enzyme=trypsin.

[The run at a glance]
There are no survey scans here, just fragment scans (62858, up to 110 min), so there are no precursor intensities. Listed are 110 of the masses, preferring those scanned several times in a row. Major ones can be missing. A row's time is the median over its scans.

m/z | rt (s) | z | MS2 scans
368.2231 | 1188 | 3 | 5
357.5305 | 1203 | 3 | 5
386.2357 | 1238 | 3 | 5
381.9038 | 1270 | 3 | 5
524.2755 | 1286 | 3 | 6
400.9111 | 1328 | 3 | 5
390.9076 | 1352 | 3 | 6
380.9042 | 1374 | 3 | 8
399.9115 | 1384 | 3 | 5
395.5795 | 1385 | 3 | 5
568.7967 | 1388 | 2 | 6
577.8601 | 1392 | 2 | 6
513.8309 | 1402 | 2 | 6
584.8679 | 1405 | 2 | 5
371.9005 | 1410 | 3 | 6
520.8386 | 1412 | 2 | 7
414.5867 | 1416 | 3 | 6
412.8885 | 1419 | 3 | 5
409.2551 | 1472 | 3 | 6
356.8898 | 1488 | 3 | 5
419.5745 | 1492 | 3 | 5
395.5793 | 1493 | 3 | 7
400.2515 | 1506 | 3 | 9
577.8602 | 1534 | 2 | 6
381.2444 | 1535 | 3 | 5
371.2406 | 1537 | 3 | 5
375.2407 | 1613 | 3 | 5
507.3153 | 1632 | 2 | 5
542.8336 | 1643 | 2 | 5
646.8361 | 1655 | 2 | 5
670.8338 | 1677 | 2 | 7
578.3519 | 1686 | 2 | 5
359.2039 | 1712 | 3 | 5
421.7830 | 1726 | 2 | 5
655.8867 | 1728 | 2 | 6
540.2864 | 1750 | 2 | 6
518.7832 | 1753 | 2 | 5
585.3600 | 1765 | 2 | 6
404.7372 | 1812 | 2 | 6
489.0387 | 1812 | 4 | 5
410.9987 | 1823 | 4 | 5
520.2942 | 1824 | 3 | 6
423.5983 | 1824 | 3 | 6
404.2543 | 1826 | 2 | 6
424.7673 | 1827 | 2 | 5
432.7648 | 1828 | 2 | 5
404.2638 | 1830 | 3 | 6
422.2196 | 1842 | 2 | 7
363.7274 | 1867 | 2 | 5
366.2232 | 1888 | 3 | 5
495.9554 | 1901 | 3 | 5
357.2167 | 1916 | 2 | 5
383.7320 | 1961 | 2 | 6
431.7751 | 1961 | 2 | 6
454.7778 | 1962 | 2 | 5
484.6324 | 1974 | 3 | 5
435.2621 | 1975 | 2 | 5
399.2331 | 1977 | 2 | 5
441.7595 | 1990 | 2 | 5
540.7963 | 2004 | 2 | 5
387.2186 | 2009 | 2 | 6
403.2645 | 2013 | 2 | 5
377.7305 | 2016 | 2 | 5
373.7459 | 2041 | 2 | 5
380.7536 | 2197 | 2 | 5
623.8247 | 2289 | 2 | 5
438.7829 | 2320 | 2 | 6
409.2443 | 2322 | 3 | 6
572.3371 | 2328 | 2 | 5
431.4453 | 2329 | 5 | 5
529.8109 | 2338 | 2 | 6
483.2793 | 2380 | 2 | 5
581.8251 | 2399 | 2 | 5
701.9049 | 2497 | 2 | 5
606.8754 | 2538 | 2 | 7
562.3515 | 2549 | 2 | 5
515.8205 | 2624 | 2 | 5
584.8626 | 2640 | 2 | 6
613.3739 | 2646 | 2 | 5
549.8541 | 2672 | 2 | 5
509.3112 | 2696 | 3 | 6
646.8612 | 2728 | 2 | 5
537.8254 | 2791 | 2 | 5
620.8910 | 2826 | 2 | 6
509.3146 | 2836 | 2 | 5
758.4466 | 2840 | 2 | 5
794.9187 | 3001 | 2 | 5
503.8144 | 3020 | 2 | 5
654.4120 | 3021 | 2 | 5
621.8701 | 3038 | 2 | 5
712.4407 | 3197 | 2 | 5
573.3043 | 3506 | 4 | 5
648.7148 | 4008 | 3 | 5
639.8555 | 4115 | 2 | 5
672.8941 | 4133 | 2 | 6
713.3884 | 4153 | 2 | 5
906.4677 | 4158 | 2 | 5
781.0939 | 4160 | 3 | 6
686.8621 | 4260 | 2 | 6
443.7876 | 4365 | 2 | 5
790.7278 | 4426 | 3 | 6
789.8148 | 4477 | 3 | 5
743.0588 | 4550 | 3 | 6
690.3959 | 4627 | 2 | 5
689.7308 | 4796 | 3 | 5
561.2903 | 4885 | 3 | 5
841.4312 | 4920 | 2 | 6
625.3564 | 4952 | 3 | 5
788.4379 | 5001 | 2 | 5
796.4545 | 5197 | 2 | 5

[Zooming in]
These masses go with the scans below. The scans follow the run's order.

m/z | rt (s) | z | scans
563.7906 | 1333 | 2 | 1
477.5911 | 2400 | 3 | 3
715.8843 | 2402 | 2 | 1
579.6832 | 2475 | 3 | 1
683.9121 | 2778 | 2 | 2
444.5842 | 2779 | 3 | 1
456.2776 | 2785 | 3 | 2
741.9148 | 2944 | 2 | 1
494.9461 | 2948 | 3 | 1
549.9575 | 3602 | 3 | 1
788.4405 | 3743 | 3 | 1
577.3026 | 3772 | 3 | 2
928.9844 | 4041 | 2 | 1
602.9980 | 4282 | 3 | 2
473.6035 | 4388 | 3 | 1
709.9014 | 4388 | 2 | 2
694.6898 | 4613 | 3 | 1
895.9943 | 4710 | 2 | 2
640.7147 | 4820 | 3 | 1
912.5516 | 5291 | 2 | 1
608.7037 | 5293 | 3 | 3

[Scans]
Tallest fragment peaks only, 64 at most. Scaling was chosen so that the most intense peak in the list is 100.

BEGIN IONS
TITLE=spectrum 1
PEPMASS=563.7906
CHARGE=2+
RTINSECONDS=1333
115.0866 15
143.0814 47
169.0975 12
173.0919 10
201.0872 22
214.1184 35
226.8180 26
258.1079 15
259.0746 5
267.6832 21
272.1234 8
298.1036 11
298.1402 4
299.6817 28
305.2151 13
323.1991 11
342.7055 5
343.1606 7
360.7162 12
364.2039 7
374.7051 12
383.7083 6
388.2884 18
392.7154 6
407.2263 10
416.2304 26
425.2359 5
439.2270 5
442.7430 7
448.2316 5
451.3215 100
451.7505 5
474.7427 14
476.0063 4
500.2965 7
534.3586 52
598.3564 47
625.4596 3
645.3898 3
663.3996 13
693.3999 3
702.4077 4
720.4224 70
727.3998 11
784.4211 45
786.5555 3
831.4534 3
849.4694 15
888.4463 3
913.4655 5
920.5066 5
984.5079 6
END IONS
Best candidate: AAAEGEM(+15.99)K(+304.21)
Confidence: very high
Peaks accounted for: [(115.0866, "a_2"), (143.0814, "b_2"), (173.0919, "internal AE-CO"), (201.0872, "internal AE"), (214.1184, "b_3"), (258.1079, "internal AEG"), (272.1234, "internal AAE"), (305.2151, "cleaved tag"), (343.1606, "b_4"), (360.7162, "y_4-CH4SO 2+"), (383.7083, "y_4-H2O 2+"), (392.7154, "y_4 2+"), (448.2316, "y_5-H2O 2+"), (451.3215, "y_1"), (534.3586, "y_2-CH4SO"), (598.3564, "y_2"), (663.3996, "y_3-CH4SO"), (720.4224, "y_4-CH4SO"), (727.3998, "y_3"), (784.4211, "y_4"), (849.4694, "y_5-CH4SO"), (913.4655, "y_5"), (920.5066, "y_6-CH4SO"), (984.5079, "y_6")]

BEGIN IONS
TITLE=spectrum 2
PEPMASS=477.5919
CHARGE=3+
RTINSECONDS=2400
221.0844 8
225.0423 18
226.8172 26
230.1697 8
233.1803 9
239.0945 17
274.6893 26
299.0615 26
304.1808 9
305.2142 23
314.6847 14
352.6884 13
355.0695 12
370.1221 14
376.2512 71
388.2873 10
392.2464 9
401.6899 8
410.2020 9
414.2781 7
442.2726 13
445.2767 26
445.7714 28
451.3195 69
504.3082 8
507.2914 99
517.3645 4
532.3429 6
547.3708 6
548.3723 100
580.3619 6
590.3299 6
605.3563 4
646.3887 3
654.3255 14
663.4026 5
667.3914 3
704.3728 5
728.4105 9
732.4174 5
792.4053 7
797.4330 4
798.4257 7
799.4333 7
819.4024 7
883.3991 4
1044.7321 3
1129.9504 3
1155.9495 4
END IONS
Best candidate: (+304.21)-AMM(+15.99)NDPK(+304.21)
Confidence: very high
Peaks accounted for: [(274.6893, "y_2 2+"), (305.2142, "cleaved tag"), (376.2512, "b_1"), (451.3195, "y_1"), (507.2914, "b_2"), (548.3723, "y_2"), (590.3299, "b_3-CH4SO"), (654.3255, "b_3"), (663.4026, "y_3"), (704.3728, "b_4-CH4SO"), (819.4024, "b_5-CH4SO"), (883.3991, "b_5")]

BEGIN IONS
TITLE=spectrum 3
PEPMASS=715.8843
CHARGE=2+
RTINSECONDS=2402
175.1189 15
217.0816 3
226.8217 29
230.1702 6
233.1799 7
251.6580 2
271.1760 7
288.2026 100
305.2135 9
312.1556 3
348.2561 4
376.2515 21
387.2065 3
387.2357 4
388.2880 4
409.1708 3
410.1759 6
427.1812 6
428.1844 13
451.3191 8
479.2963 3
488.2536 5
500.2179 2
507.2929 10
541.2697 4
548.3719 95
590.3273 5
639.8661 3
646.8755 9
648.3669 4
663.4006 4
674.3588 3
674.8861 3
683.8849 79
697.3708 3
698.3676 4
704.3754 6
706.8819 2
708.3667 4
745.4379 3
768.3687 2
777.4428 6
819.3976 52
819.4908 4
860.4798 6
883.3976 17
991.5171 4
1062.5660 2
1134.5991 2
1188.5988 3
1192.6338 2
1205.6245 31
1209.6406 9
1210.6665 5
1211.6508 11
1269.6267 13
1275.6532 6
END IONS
The same neutral mass as scan 2, in a different charge state and at about the same time. Recurring here: scan 2's b_1, b_2, b_5, y_1, y_2 and y_3.
Best candidate: (+304.21)-AMM(+15.99)NDPK(+304.21)
Confidence: very high
Peaks accounted for: [(305.2135, "cleaved tag"), (348.2561, "a_1"), (376.2515, "b_1"), (451.3191, "y_1"), (479.2963, "a_2"), (507.2929, "b_2"), (548.3719, "y_2"), (590.3273, "b_3-CH4SO"), (663.4006, "y_3"), (683.8849, "precursor-CH4SO 2+"), (704.3754, "b_4-CH4SO"), (706.8819, "precursor-H2O 2+"), (768.3687, "b_4"), (777.4428, "y_4"), (819.3976, "b_5-CH4SO"), (860.4798, "y_5-CH4SO"), (883.3976, "b_5"), (991.5171, "y_6-CH4SO")]

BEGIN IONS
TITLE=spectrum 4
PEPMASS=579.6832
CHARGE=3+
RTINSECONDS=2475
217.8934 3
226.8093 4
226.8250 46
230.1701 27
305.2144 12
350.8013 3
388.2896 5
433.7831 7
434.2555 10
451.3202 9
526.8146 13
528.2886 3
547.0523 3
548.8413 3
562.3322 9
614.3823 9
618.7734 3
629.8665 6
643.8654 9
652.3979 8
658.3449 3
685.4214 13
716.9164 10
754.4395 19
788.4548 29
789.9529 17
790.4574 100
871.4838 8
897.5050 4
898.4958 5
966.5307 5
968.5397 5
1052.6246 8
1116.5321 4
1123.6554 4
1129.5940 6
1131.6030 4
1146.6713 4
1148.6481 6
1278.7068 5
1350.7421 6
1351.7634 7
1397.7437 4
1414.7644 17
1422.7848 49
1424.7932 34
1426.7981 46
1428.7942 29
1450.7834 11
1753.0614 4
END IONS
Best candidate: (+304.21)-EK(+304.21)GEAYK(+304.21)
Confidence: very high
Peaks accounted for: [(305.2144, "cleaved tag"), (433.7831, "b_2 2+"), (434.2555, "b_1"), (451.3202, "y_1"), (526.8146, "b_4 2+"), (562.3322, "b_5 2+"), (614.3823, "y_2"), (643.8654, "b_6 2+"), (652.3979, "y_6 2+"), (685.4214, "y_3"), (871.4838, "y_5"), (1052.6246, "b_4"), (1123.6554, "b_5")]

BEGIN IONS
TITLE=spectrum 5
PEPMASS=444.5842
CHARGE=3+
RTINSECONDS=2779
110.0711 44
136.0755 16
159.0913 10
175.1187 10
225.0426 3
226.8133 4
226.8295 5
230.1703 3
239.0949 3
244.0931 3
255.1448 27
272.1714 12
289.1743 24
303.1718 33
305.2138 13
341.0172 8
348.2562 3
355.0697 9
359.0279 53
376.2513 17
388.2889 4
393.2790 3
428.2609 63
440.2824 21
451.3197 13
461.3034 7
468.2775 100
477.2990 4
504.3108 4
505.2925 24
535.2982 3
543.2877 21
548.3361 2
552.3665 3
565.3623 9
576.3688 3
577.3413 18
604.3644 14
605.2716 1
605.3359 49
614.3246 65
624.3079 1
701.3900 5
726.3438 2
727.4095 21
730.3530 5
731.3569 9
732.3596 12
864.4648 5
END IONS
Best candidate: (+304.21)-YHIADGVPR
Confidence: very high
Peaks accounted for: [(110.0711, "imm. H"), (136.0755, "imm. Y"), (175.1187, "y_1"), (244.0931, "internal ADG"), (255.1448, "y_2-NH3"), (272.1714, "y_2"), (303.1718, "b_2 2+"), (305.2138, "cleaved tag"), (428.2609, "y_4"), (440.2824, "a_1"), (468.2775, "b_1"), (543.2877, "y_5"), (577.3413, "a_2"), (605.3359, "b_2"), (614.3246, "y_6"), (727.4095, "y_7"), (864.4648, "y_8")]

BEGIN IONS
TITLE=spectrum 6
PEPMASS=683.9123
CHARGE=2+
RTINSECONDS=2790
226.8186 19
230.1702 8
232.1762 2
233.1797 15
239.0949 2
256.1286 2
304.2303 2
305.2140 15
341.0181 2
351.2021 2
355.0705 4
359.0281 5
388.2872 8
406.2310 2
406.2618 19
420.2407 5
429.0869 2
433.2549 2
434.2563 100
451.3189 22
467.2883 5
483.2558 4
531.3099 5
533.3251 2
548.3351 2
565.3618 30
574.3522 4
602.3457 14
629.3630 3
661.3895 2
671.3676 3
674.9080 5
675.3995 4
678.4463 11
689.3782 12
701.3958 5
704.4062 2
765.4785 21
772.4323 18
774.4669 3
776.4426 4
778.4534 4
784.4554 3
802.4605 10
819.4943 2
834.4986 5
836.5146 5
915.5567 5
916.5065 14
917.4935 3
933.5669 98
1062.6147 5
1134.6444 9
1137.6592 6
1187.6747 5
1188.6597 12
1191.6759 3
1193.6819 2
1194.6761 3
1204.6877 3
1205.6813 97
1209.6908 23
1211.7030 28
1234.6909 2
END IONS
Best candidate: (+304.21)-EPASLNK(+304.21)
Confidence: very high
Peaks accounted for: [(256.1286, "internal PAS"), (305.2140, "cleaved tag"), (406.2618, "a_1"), (434.2563, "b_1"), (451.3189, "y_1"), (467.2883, "y_6 2+"), (483.2558, "internal PASLN"), (531.3099, "b_2"), (548.3351, "y_2-NH3"), (565.3618, "y_2"), (574.3522, "a_3"), (602.3457, "b_3"), (671.3676, "b_4-H2O"), (674.9080, "precursor-H2O 2+"), (675.3995, "precursor-NH3 2+"), (678.4463, "y_3"), (689.3782, "b_4"), (765.4785, "y_4"), (774.4669, "a_5"), (784.4554, "b_5-H2O"), (802.4605, "b_5"), (819.4943, "y_5-NH3"), (836.5146, "y_5"), (915.5567, "y_6-H2O"), (916.5065, "b_6"), (933.5669, "y_6")]

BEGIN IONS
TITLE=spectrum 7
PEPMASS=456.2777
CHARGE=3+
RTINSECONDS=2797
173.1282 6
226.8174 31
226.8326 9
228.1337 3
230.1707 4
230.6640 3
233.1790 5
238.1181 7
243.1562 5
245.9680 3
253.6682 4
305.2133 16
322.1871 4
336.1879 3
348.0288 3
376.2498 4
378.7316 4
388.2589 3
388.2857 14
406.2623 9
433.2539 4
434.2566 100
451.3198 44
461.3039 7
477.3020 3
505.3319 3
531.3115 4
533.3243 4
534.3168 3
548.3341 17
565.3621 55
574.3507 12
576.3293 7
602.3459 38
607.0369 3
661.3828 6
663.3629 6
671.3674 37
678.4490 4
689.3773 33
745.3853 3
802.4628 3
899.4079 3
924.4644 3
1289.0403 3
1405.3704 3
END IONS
The same neutral mass as scan 6, in a different charge state and at about the same time. The peaks in common include that scan's b_1, b_2, b_3, b_4, b_5, y_1, y_2 and y_3.
Best candidate: (+304.21)-EPASLNK(+304.21)
Confidence: very high
Peaks accounted for: [(228.1337, "internal LN"), (305.2133, "cleaved tag"), (406.2623, "a_1"), (434.2566, "b_1"), (451.3198, "y_1"), (531.3115, "b_2"), (548.3341, "y_2-NH3"), (565.3621, "y_2"), (574.3507, "a_3"), (602.3459, "b_3"), (661.3828, "a_4"), (671.3674, "b_4-H2O"), (678.4490, "y_3"), (689.3773, "b_4"), (802.4628, "b_5")]

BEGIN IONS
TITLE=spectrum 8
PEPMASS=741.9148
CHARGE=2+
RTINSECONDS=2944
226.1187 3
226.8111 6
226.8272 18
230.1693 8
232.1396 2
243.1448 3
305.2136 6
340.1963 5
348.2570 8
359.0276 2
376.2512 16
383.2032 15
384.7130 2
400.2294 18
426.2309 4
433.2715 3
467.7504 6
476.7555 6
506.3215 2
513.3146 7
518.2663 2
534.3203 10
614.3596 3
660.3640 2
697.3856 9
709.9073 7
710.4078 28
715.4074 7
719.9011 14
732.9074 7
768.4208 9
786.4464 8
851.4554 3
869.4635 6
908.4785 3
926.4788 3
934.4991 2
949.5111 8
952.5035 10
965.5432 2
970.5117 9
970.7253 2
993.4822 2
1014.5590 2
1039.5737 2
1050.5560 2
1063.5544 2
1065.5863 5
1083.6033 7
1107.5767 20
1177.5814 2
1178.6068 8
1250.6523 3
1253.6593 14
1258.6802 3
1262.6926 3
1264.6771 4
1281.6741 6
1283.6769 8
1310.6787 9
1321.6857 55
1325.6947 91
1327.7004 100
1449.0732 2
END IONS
Best candidate: (+304.21)-AGTYATTLPAGR
Confidence: very high
Peaks accounted for: [(226.1187, "internal PAG"), (232.1396, "y_2"), (305.2136, "cleaved tag"), (348.2570, "a_1"), (376.2512, "b_1"), (383.2032, "y_4-NH3"), (400.2294, "y_4"), (433.2715, "b_2"), (506.3215, "a_3"), (513.3146, "y_5"), (534.3203, "b_3"), (614.3596, "y_6"), (697.3856, "b_4"), (715.4074, "y_7"), (732.9074, "precursor-H2O 2+"), (768.4208, "b_5"), (786.4464, "y_8"), (851.4554, "b_6-H2O"), (869.4635, "b_6"), (949.5111, "y_9"), (952.5035, "b_7-H2O"), (970.5117, "b_7"), (1050.5560, "y_10"), (1065.5863, "b_8-H2O"), (1083.6033, "b_8"), (1107.5767, "y_11")]

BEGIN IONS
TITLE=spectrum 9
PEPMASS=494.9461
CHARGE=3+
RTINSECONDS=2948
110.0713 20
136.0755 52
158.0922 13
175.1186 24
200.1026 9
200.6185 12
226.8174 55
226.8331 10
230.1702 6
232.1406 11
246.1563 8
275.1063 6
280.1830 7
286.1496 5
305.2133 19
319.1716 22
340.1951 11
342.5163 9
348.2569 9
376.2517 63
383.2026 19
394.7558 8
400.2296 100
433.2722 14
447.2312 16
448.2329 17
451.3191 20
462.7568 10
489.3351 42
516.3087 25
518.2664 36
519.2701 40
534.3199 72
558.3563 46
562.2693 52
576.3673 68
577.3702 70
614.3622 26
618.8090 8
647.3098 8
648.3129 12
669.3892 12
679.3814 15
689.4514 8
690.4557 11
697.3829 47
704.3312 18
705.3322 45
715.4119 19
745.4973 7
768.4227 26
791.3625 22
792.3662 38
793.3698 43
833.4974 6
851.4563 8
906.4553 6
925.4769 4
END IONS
The same neutral mass as scan 8, at another charge and at about the same time. Recurring here: that scan's b_2, b_3, b_4, b_5, y_2, y_4, y_6 and y_7.
Best candidate: (+304.21)-AGTYATTLPAGR
Confidence: very high
Peaks accounted for: [(136.0755, "imm. Y"), (158.0922, "y_1-NH3"), (175.1186, "y_1"), (200.6185, "y_4 2+"), (232.1406, "y_2"), (286.1496, "y_3-NH3"), (305.2133, "cleaved tag"), (348.2569, "a_1"), (376.2517, "b_1"), (383.2026, "y_4-NH3"), (400.2296, "y_4"), (433.2722, "b_2"), (516.3087, "b_3-H2O"), (534.3199, "b_3"), (614.3622, "y_6"), (669.3892, "a_4"), (697.3829, "b_4"), (715.4119, "y_7"), (768.4227, "b_5"), (851.4563, "b_6-H2O")]
Another precursor seems to contribute: (+304.21)-AISLSGEAQSGR/3 at m/z 493.94, with y_3 319.1716, y_4 447.2312, b_2 489.3351, y_5 518.2664, b_3 576.3673, y_6 647.3098, b_4 689.4514, y_7 704.3312, y_8 791.3625

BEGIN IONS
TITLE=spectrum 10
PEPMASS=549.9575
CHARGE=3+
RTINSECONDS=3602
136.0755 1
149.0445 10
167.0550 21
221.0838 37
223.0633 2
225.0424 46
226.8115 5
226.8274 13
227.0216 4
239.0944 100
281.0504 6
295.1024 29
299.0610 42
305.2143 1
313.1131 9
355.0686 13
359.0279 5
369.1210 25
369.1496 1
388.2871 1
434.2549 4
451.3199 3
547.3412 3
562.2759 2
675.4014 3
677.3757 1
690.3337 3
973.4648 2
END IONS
Best candidate: (+304.21)-EIQPWQAGQMR
Confidence: high
Peaks accounted for: [(305.2143, "cleaved tag"), (434.2549, "b_1"), (547.3412, "b_2"), (562.2759, "y_5"), (675.4014, "b_3"), (690.3337, "y_6"), (973.4648, "y_8")]

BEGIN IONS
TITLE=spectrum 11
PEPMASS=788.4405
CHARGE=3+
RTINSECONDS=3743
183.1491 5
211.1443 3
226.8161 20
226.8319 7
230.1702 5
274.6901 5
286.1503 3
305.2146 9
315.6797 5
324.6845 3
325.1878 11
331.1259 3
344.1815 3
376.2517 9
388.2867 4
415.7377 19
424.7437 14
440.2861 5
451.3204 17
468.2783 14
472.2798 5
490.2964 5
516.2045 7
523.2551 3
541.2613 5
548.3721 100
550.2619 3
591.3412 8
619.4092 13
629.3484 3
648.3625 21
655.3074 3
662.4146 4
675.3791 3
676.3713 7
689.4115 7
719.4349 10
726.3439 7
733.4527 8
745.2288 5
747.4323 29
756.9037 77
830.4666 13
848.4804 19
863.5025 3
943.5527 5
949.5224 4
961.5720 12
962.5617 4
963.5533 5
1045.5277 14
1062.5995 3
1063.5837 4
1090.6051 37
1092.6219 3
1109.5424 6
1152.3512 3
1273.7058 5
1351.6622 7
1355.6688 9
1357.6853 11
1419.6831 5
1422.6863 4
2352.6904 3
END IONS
Best candidate: (+304.21)-ANTGVTLEPINSQ(+0.98)NAPK(+304.21)
Confidence: high
Could also be: (+304.21)-ANTGVTLEPIN(+0.98)SQNAPK(+304.21) [very low]
Peaks accounted for under the best match: [(183.1491, "internal PI-CO"), (211.1443, "internal PI"), (274.6901, "y_2 2+"), (305.2146, "cleaved tag"), (325.1878, "internal PIN"), (331.1259, "internal NSQ(+0.98)"), (344.1815, "internal TLE"), (376.2517, "b_1"), (451.3204, "y_1"), (472.2798, "b_2-H2O"), (490.2964, "b_2"), (541.2613, "internal PINSQ(+0.98)"), (548.3721, "y_2"), (591.3412, "b_3"), (619.4092, "y_3"), (648.3625, "b_4"), (655.3074, "internal PINSQ(+0.98)N"), (719.4349, "a_5"), (733.4527, "y_4"), (747.4323, "b_5"), (830.4666, "b_6-H2O"), (848.4804, "b_6"), (943.5527, "b_7-H2O"), (949.5224, "y_6"), (961.5720, "b_7"), (1090.6051, "b_8"), (1273.7058, "y_9")]

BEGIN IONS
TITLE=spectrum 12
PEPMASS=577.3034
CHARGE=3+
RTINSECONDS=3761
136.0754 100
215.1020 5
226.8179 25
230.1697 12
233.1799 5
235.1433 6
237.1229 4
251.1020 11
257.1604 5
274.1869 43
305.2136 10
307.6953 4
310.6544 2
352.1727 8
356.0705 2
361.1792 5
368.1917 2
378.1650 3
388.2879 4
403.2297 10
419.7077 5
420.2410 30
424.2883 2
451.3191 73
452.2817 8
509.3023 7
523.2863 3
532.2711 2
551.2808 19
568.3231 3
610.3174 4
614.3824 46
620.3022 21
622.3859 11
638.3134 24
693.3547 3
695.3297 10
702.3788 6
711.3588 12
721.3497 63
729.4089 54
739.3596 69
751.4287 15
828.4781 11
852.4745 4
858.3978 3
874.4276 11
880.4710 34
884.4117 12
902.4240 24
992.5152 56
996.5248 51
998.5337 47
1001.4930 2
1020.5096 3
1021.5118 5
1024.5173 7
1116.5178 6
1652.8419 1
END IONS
Best candidate: (+304.21)-N(+0.98)MSTYVDYK(+304.21)
Confidence: very high
Peaks accounted for: [(136.0754, "imm. Y"), (215.1020, "internal VD"), (305.2136, "cleaved tag"), (307.6953, "y_2 2+"), (378.1650, "internal YVD"), (420.2410, "b_1"), (451.3191, "y_1"), (523.2863, "a_2"), (551.2808, "b_2"), (610.3174, "a_3"), (614.3824, "y_2"), (620.3022, "b_3-H2O"), (638.3134, "b_3"), (721.3497, "b_4-H2O"), (729.4089, "y_3"), (739.3596, "b_4"), (828.4781, "y_4"), (874.4276, "a_5"), (884.4117, "b_5-H2O"), (902.4240, "b_5"), (1001.4930, "b_6"), (1116.5178, "b_7")]

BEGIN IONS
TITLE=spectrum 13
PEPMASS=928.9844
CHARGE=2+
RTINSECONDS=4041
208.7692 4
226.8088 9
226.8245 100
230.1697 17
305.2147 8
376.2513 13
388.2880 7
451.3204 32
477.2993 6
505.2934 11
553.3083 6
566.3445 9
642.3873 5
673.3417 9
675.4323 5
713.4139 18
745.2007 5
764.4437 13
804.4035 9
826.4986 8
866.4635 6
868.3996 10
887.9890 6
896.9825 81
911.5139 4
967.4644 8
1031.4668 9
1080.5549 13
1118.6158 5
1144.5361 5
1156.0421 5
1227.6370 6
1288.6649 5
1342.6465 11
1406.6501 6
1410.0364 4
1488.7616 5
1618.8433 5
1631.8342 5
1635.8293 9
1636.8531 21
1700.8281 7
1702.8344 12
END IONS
Best candidate: (+304.21)-AEM(+15.99)SEYLFDK(+304.21)
Confidence: very high
Peaks accounted for: [(305.2147, "cleaved tag"), (376.2513, "b_1"), (451.3204, "y_1"), (477.2993, "a_2"), (505.2934, "b_2"), (566.3445, "y_2"), (713.4139, "y_3"), (804.4035, "b_5-CH4SO"), (826.4986, "y_4"), (868.3996, "b_5"), (896.9825, "precursor-CH4SO 2+"), (967.4644, "b_6-CH4SO"), (1031.4668, "b_6"), (1080.5549, "b_7-CH4SO"), (1118.6158, "y_6"), (1144.5361, "b_7"), (1288.6649, "y_8-CH4SO"), (1342.6465, "b_9-CH4SO"), (1406.6501, "b_9")]

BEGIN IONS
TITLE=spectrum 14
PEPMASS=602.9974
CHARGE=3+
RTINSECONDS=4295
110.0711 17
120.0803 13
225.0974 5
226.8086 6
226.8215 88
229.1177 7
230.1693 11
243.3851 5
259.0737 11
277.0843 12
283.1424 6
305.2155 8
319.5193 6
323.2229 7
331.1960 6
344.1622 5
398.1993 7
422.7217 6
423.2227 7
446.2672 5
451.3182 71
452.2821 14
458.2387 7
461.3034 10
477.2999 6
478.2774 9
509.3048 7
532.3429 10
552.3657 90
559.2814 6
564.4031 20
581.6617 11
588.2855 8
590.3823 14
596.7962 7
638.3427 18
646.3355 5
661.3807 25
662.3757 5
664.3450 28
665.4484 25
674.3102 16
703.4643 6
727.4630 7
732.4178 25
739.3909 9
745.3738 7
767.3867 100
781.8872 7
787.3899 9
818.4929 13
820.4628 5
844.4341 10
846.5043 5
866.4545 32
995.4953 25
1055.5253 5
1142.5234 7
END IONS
Best candidate: (+304.21)-FGEEVEM(+15.99)ITK(+304.21)
Confidence: very high
Peaks accounted for: [(120.0803, "imm. F"), (229.1177, "internal EV"), (259.0737, "internal EM(+15.99)-H2O"), (277.0843, "internal EM(+15.99)"), (305.2155, "cleaved tag"), (451.3182, "y_1"), (452.2821, "b_1"), (509.3048, "b_2"), (552.3657, "y_2"), (581.6617, "precursor-CH4SO 3+"), (638.3427, "b_3"), (665.4484, "y_3"), (739.3909, "a_4"), (767.3867, "b_4"), (866.4545, "b_5"), (995.4953, "b_6"), (1142.5234, "b_7")]

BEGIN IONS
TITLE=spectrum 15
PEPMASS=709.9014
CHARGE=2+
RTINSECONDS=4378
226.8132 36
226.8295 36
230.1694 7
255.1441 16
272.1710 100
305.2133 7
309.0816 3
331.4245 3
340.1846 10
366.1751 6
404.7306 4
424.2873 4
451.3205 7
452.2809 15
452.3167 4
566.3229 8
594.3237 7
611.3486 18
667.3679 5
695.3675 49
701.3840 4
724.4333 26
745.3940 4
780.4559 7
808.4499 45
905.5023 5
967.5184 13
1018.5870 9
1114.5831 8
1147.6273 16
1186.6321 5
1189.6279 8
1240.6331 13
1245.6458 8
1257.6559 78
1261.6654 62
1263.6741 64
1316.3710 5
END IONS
Best candidate: (+304.21)-FNELPLEPR
Confidence: very high
Peaks accounted for: [(255.1441, "y_2-NH3"), (272.1710, "y_2"), (305.2133, "cleaved tag"), (340.1846, "internal ELP"), (424.2873, "a_1"), (452.2809, "b_1"), (566.3229, "b_2"), (594.3237, "y_5-NH3"), (611.3486, "y_5"), (667.3679, "a_3"), (695.3675, "b_3"), (701.3840, "precursor-NH3 2+"), (724.4333, "y_6"), (780.4559, "a_4"), (808.4499, "b_4"), (905.5023, "b_5"), (967.5184, "y_8"), (1018.5870, "b_6"), (1147.6273, "b_7")]

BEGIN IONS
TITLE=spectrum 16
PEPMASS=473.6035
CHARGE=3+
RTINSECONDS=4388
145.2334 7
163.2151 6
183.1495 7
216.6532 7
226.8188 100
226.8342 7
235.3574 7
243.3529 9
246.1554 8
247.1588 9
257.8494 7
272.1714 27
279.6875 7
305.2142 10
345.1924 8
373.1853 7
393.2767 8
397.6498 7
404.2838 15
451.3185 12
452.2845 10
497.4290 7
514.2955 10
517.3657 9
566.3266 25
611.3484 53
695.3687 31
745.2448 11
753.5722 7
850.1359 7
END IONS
The same neutral mass as scan 15, in a different charge state and at about the same time. The peaks in common include that scan's b_1, b_2, b_3, y_2 and y_5.
Best candidate: (+304.21)-FNELPLEPR
Confidence: very high
Peaks accounted for: [(272.1714, "y_2"), (305.2142, "cleaved tag"), (452.2845, "b_1"), (514.2955, "y_4"), (566.3266, "b_2"), (611.3484, "y_5"), (695.3687, "b_3")]

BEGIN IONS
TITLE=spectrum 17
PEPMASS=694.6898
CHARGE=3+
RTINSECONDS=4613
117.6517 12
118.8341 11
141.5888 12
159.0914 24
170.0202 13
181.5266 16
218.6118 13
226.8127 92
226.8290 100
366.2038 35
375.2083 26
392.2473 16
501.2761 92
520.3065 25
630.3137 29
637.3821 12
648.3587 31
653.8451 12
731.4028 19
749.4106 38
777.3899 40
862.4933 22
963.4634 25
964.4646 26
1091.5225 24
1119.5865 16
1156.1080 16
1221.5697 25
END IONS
Best candidate: (+304.21)-SQQTLEQWFEPGTAR
Confidence: very high
Peaks accounted for: [(159.0914, "imm. W"), (392.2473, "b_1"), (501.2761, "y_5"), (520.3065, "b_2"), (630.3137, "y_6"), (648.3587, "b_3"), (731.4028, "b_4-H2O"), (749.4106, "b_4"), (777.3899, "y_7"), (862.4933, "b_5"), (963.4634, "y_8"), (964.4646, "y_8 isotope"), (1091.5225, "y_9"), (1119.5865, "b_7")]

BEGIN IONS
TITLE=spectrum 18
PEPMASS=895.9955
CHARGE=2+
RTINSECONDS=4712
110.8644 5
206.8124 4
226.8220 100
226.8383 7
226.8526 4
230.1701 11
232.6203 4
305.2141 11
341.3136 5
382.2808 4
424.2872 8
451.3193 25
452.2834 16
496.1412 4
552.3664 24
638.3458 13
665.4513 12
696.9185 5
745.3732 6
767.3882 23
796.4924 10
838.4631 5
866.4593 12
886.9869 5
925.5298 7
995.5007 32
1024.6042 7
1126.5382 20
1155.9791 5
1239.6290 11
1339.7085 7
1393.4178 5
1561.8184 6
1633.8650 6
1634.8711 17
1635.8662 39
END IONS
Against scan 14, the neutral mass is about 15.99 Da lighter. Recurring here: that scan's b_1, b_3, b_4, b_5, b_6, y_1, y_2 and y_3. Moved by the same mass: that scan's b_7 to 1126.5382.
Best candidate: (+304.21)-FGEEVEMITK(+304.21)
Confidence: very high
Peaks accounted for: [(305.2141, "cleaved tag"), (424.2872, "a_1"), (451.3193, "y_1"), (452.2834, "b_1"), (552.3664, "y_2"), (638.3458, "b_3"), (665.4513, "y_3"), (767.3882, "b_4"), (796.4924, "y_4"), (838.4631, "a_5"), (866.4593, "b_5"), (886.9869, "precursor-H2O 2+"), (925.5298, "y_5"), (995.5007, "b_6"), (1024.6042, "y_6"), (1126.5382, "b_7"), (1239.6290, "b_8"), (1339.7085, "y_9")]

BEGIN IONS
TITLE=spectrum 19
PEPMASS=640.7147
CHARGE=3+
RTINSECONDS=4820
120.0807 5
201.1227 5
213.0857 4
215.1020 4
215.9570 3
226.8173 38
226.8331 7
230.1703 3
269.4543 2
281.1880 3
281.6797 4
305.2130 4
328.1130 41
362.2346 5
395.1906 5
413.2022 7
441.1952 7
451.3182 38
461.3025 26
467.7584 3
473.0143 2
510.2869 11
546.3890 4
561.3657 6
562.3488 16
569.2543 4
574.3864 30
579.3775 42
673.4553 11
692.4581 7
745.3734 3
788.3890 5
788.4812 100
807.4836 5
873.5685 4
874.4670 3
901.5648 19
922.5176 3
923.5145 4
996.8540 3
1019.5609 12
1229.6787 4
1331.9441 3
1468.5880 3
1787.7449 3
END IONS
Best candidate: (+304.21)-GVLVDIPDDIQK(+304.21)
Confidence: very high
Peaks accounted for: [(213.0857, "internal PD"), (215.1020, "internal VD"), (281.6797, "y_2-NH3 2+"), (305.2130, "cleaved tag"), (328.1130, "internal PDD"), (362.2346, "b_1"), (441.1952, "internal DIPD"), (451.3182, "y_1"), (461.3025, "b_2"), (510.2869, "y_6 2+"), (546.3890, "a_3"), (561.3657, "y_2-H2O"), (562.3488, "y_2-NH3"), (569.2543, "internal PDDIQ"), (574.3864, "b_3"), (579.3775, "y_2"), (673.4553, "b_4"), (692.4581, "y_3"), (788.4812, "b_5"), (807.4836, "y_4"), (873.5685, "a_6"), (901.5648, "b_6"), (922.5176, "y_5"), (1019.5609, "y_6")]

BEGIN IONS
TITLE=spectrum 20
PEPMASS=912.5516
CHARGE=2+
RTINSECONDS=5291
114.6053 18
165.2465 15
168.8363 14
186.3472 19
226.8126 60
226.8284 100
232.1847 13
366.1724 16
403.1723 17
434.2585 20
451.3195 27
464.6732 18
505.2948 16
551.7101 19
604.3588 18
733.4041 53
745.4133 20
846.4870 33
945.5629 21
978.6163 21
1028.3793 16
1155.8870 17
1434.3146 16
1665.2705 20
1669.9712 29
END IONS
Best candidate: (+304.21)-EAVEIVSEVLK(+304.21)
Confidence: very high
Peaks accounted for: [(434.2585, "b_1"), (451.3195, "y_1"), (505.2948, "b_2"), (604.3588, "b_3"), (733.4041, "b_4"), (846.4870, "b_5"), (945.5629, "b_6"), (978.6163, "y_6")]

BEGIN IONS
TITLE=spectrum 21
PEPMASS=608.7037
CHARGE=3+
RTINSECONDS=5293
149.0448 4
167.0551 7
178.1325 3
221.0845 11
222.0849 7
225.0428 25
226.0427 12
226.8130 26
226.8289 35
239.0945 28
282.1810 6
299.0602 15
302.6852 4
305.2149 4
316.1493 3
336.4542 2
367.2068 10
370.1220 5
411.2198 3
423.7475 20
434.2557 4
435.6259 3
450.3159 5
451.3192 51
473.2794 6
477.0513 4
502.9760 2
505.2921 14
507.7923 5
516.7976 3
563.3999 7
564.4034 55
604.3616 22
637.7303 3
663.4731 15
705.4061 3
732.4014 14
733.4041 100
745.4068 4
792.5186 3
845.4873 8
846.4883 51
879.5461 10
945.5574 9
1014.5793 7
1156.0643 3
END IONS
Same neutral mass as scan 20, in a different charge state and at about the same time. Shared peaks include scan 20's b_1, b_2, b_3, b_4, b_5, b_6 and y_1.
Best candidate: (+304.21)-EAVEIVSEVLK(+304.21)
Confidence: very high
Peaks accounted for: [(305.2149, "cleaved tag"), (316.1493, "internal VSE"), (434.2557, "b_1"), (451.3192, "y_1"), (505.2921, "b_2"), (564.4034, "y_2"), (604.3616, "b_3"), (663.4731, "y_3"), (705.4061, "a_4"), (733.4041, "b_4"), (792.5186, "y_4"), (846.4883, "b_5"), (879.5461, "y_5"), (945.5574, "b_6"), (1014.5793, "b_7-H2O")]

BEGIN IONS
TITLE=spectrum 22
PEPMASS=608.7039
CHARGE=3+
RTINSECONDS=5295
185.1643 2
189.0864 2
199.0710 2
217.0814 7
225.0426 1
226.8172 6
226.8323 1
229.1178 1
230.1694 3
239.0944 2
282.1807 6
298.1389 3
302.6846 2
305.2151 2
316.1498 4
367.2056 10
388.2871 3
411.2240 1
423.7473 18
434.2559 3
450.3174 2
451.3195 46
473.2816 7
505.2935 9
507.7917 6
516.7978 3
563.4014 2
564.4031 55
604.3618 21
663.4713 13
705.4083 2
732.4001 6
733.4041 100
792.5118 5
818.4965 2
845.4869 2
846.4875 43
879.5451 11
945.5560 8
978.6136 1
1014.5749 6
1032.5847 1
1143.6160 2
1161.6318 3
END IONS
The same precursor as scan 21 and at about the same time. Shared peaks include scan 21's b_4, b_5, b_6, y_1, y_2, y_3, y_4 and y_5.
Best candidate: (+304.21)-EAVEIVSEVLK(+304.21)
Confidence: very high
Peaks accounted for: [(189.0864, "internal SE-CO"), (199.0710, "internal SE-H2O"), (217.0814, "internal SE"), (229.1178, "internal VE"), (298.1389, "internal VSE-H2O"), (305.2151, "cleaved tag"), (316.1498, "internal VSE"), (434.2559, "b_1"), (451.3195, "y_1"), (505.2935, "b_2"), (564.4031, "y_2"), (604.3618, "b_3"), (663.4713, "y_3"), (705.4083, "a_4"), (733.4041, "b_4"), (792.5118, "y_4"), (818.4965, "a_5"), (846.4875, "b_5"), (879.5451, "y_5"), (945.5560, "b_6"), (978.6136, "y_6"), (1014.5749, "b_7-H2O"), (1032.5847, "b_7"), (1143.6160, "b_8-H2O"), (1161.6318, "b_8")]

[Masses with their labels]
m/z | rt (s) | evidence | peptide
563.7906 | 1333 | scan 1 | AAAEGEM(+15.99)K(+304.21)
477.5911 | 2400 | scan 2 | (+304.21)-AMM(+15.99)NDPK(+304.21)
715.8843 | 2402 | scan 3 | (+304.21)-AMM(+15.99)NDPK(+304.21)
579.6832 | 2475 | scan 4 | (+304.21)-EK(+304.21)GEAYK(+304.21)
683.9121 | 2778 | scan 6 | (+304.21)-EPASLNK(+304.21)
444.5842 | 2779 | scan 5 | (+304.21)-YHIADGVPR
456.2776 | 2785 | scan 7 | (+304.21)-EPASLNK(+304.21)
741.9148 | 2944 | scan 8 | (+304.21)-AGTYATTLPAGR
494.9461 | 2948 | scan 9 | (+304.21)-AGTYATTLPAGR
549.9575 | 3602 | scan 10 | (+304.21)-EIQPWQAGQMR
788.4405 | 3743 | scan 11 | (+304.21)-ANTGVTLEPINSQ(+0.98)NAPK(+304.21) (site uncertain)
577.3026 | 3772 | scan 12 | (+304.21)-N(+0.98)MSTYVDYK(+304.21)
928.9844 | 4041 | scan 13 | (+304.21)-AEM(+15.99)SEYLFDK(+304.21)
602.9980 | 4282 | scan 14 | (+304.21)-FGEEVEM(+15.99)ITK(+304.21)
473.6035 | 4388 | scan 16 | (+304.21)-FNELPLEPR
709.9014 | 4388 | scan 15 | (+304.21)-FNELPLEPR
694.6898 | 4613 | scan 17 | (+304.21)-SQQTLEQWFEPGTAR
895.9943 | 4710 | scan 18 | (+304.21)-FGEEVEMITK(+304.21)
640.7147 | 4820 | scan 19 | (+304.21)-GVLVDIPDDIQK(+304.21)
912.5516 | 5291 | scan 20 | (+304.21)-EAVEIVSEVLK(+304.21)
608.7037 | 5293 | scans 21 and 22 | (+304.21)-EAVEIVSEVLK(+304.21)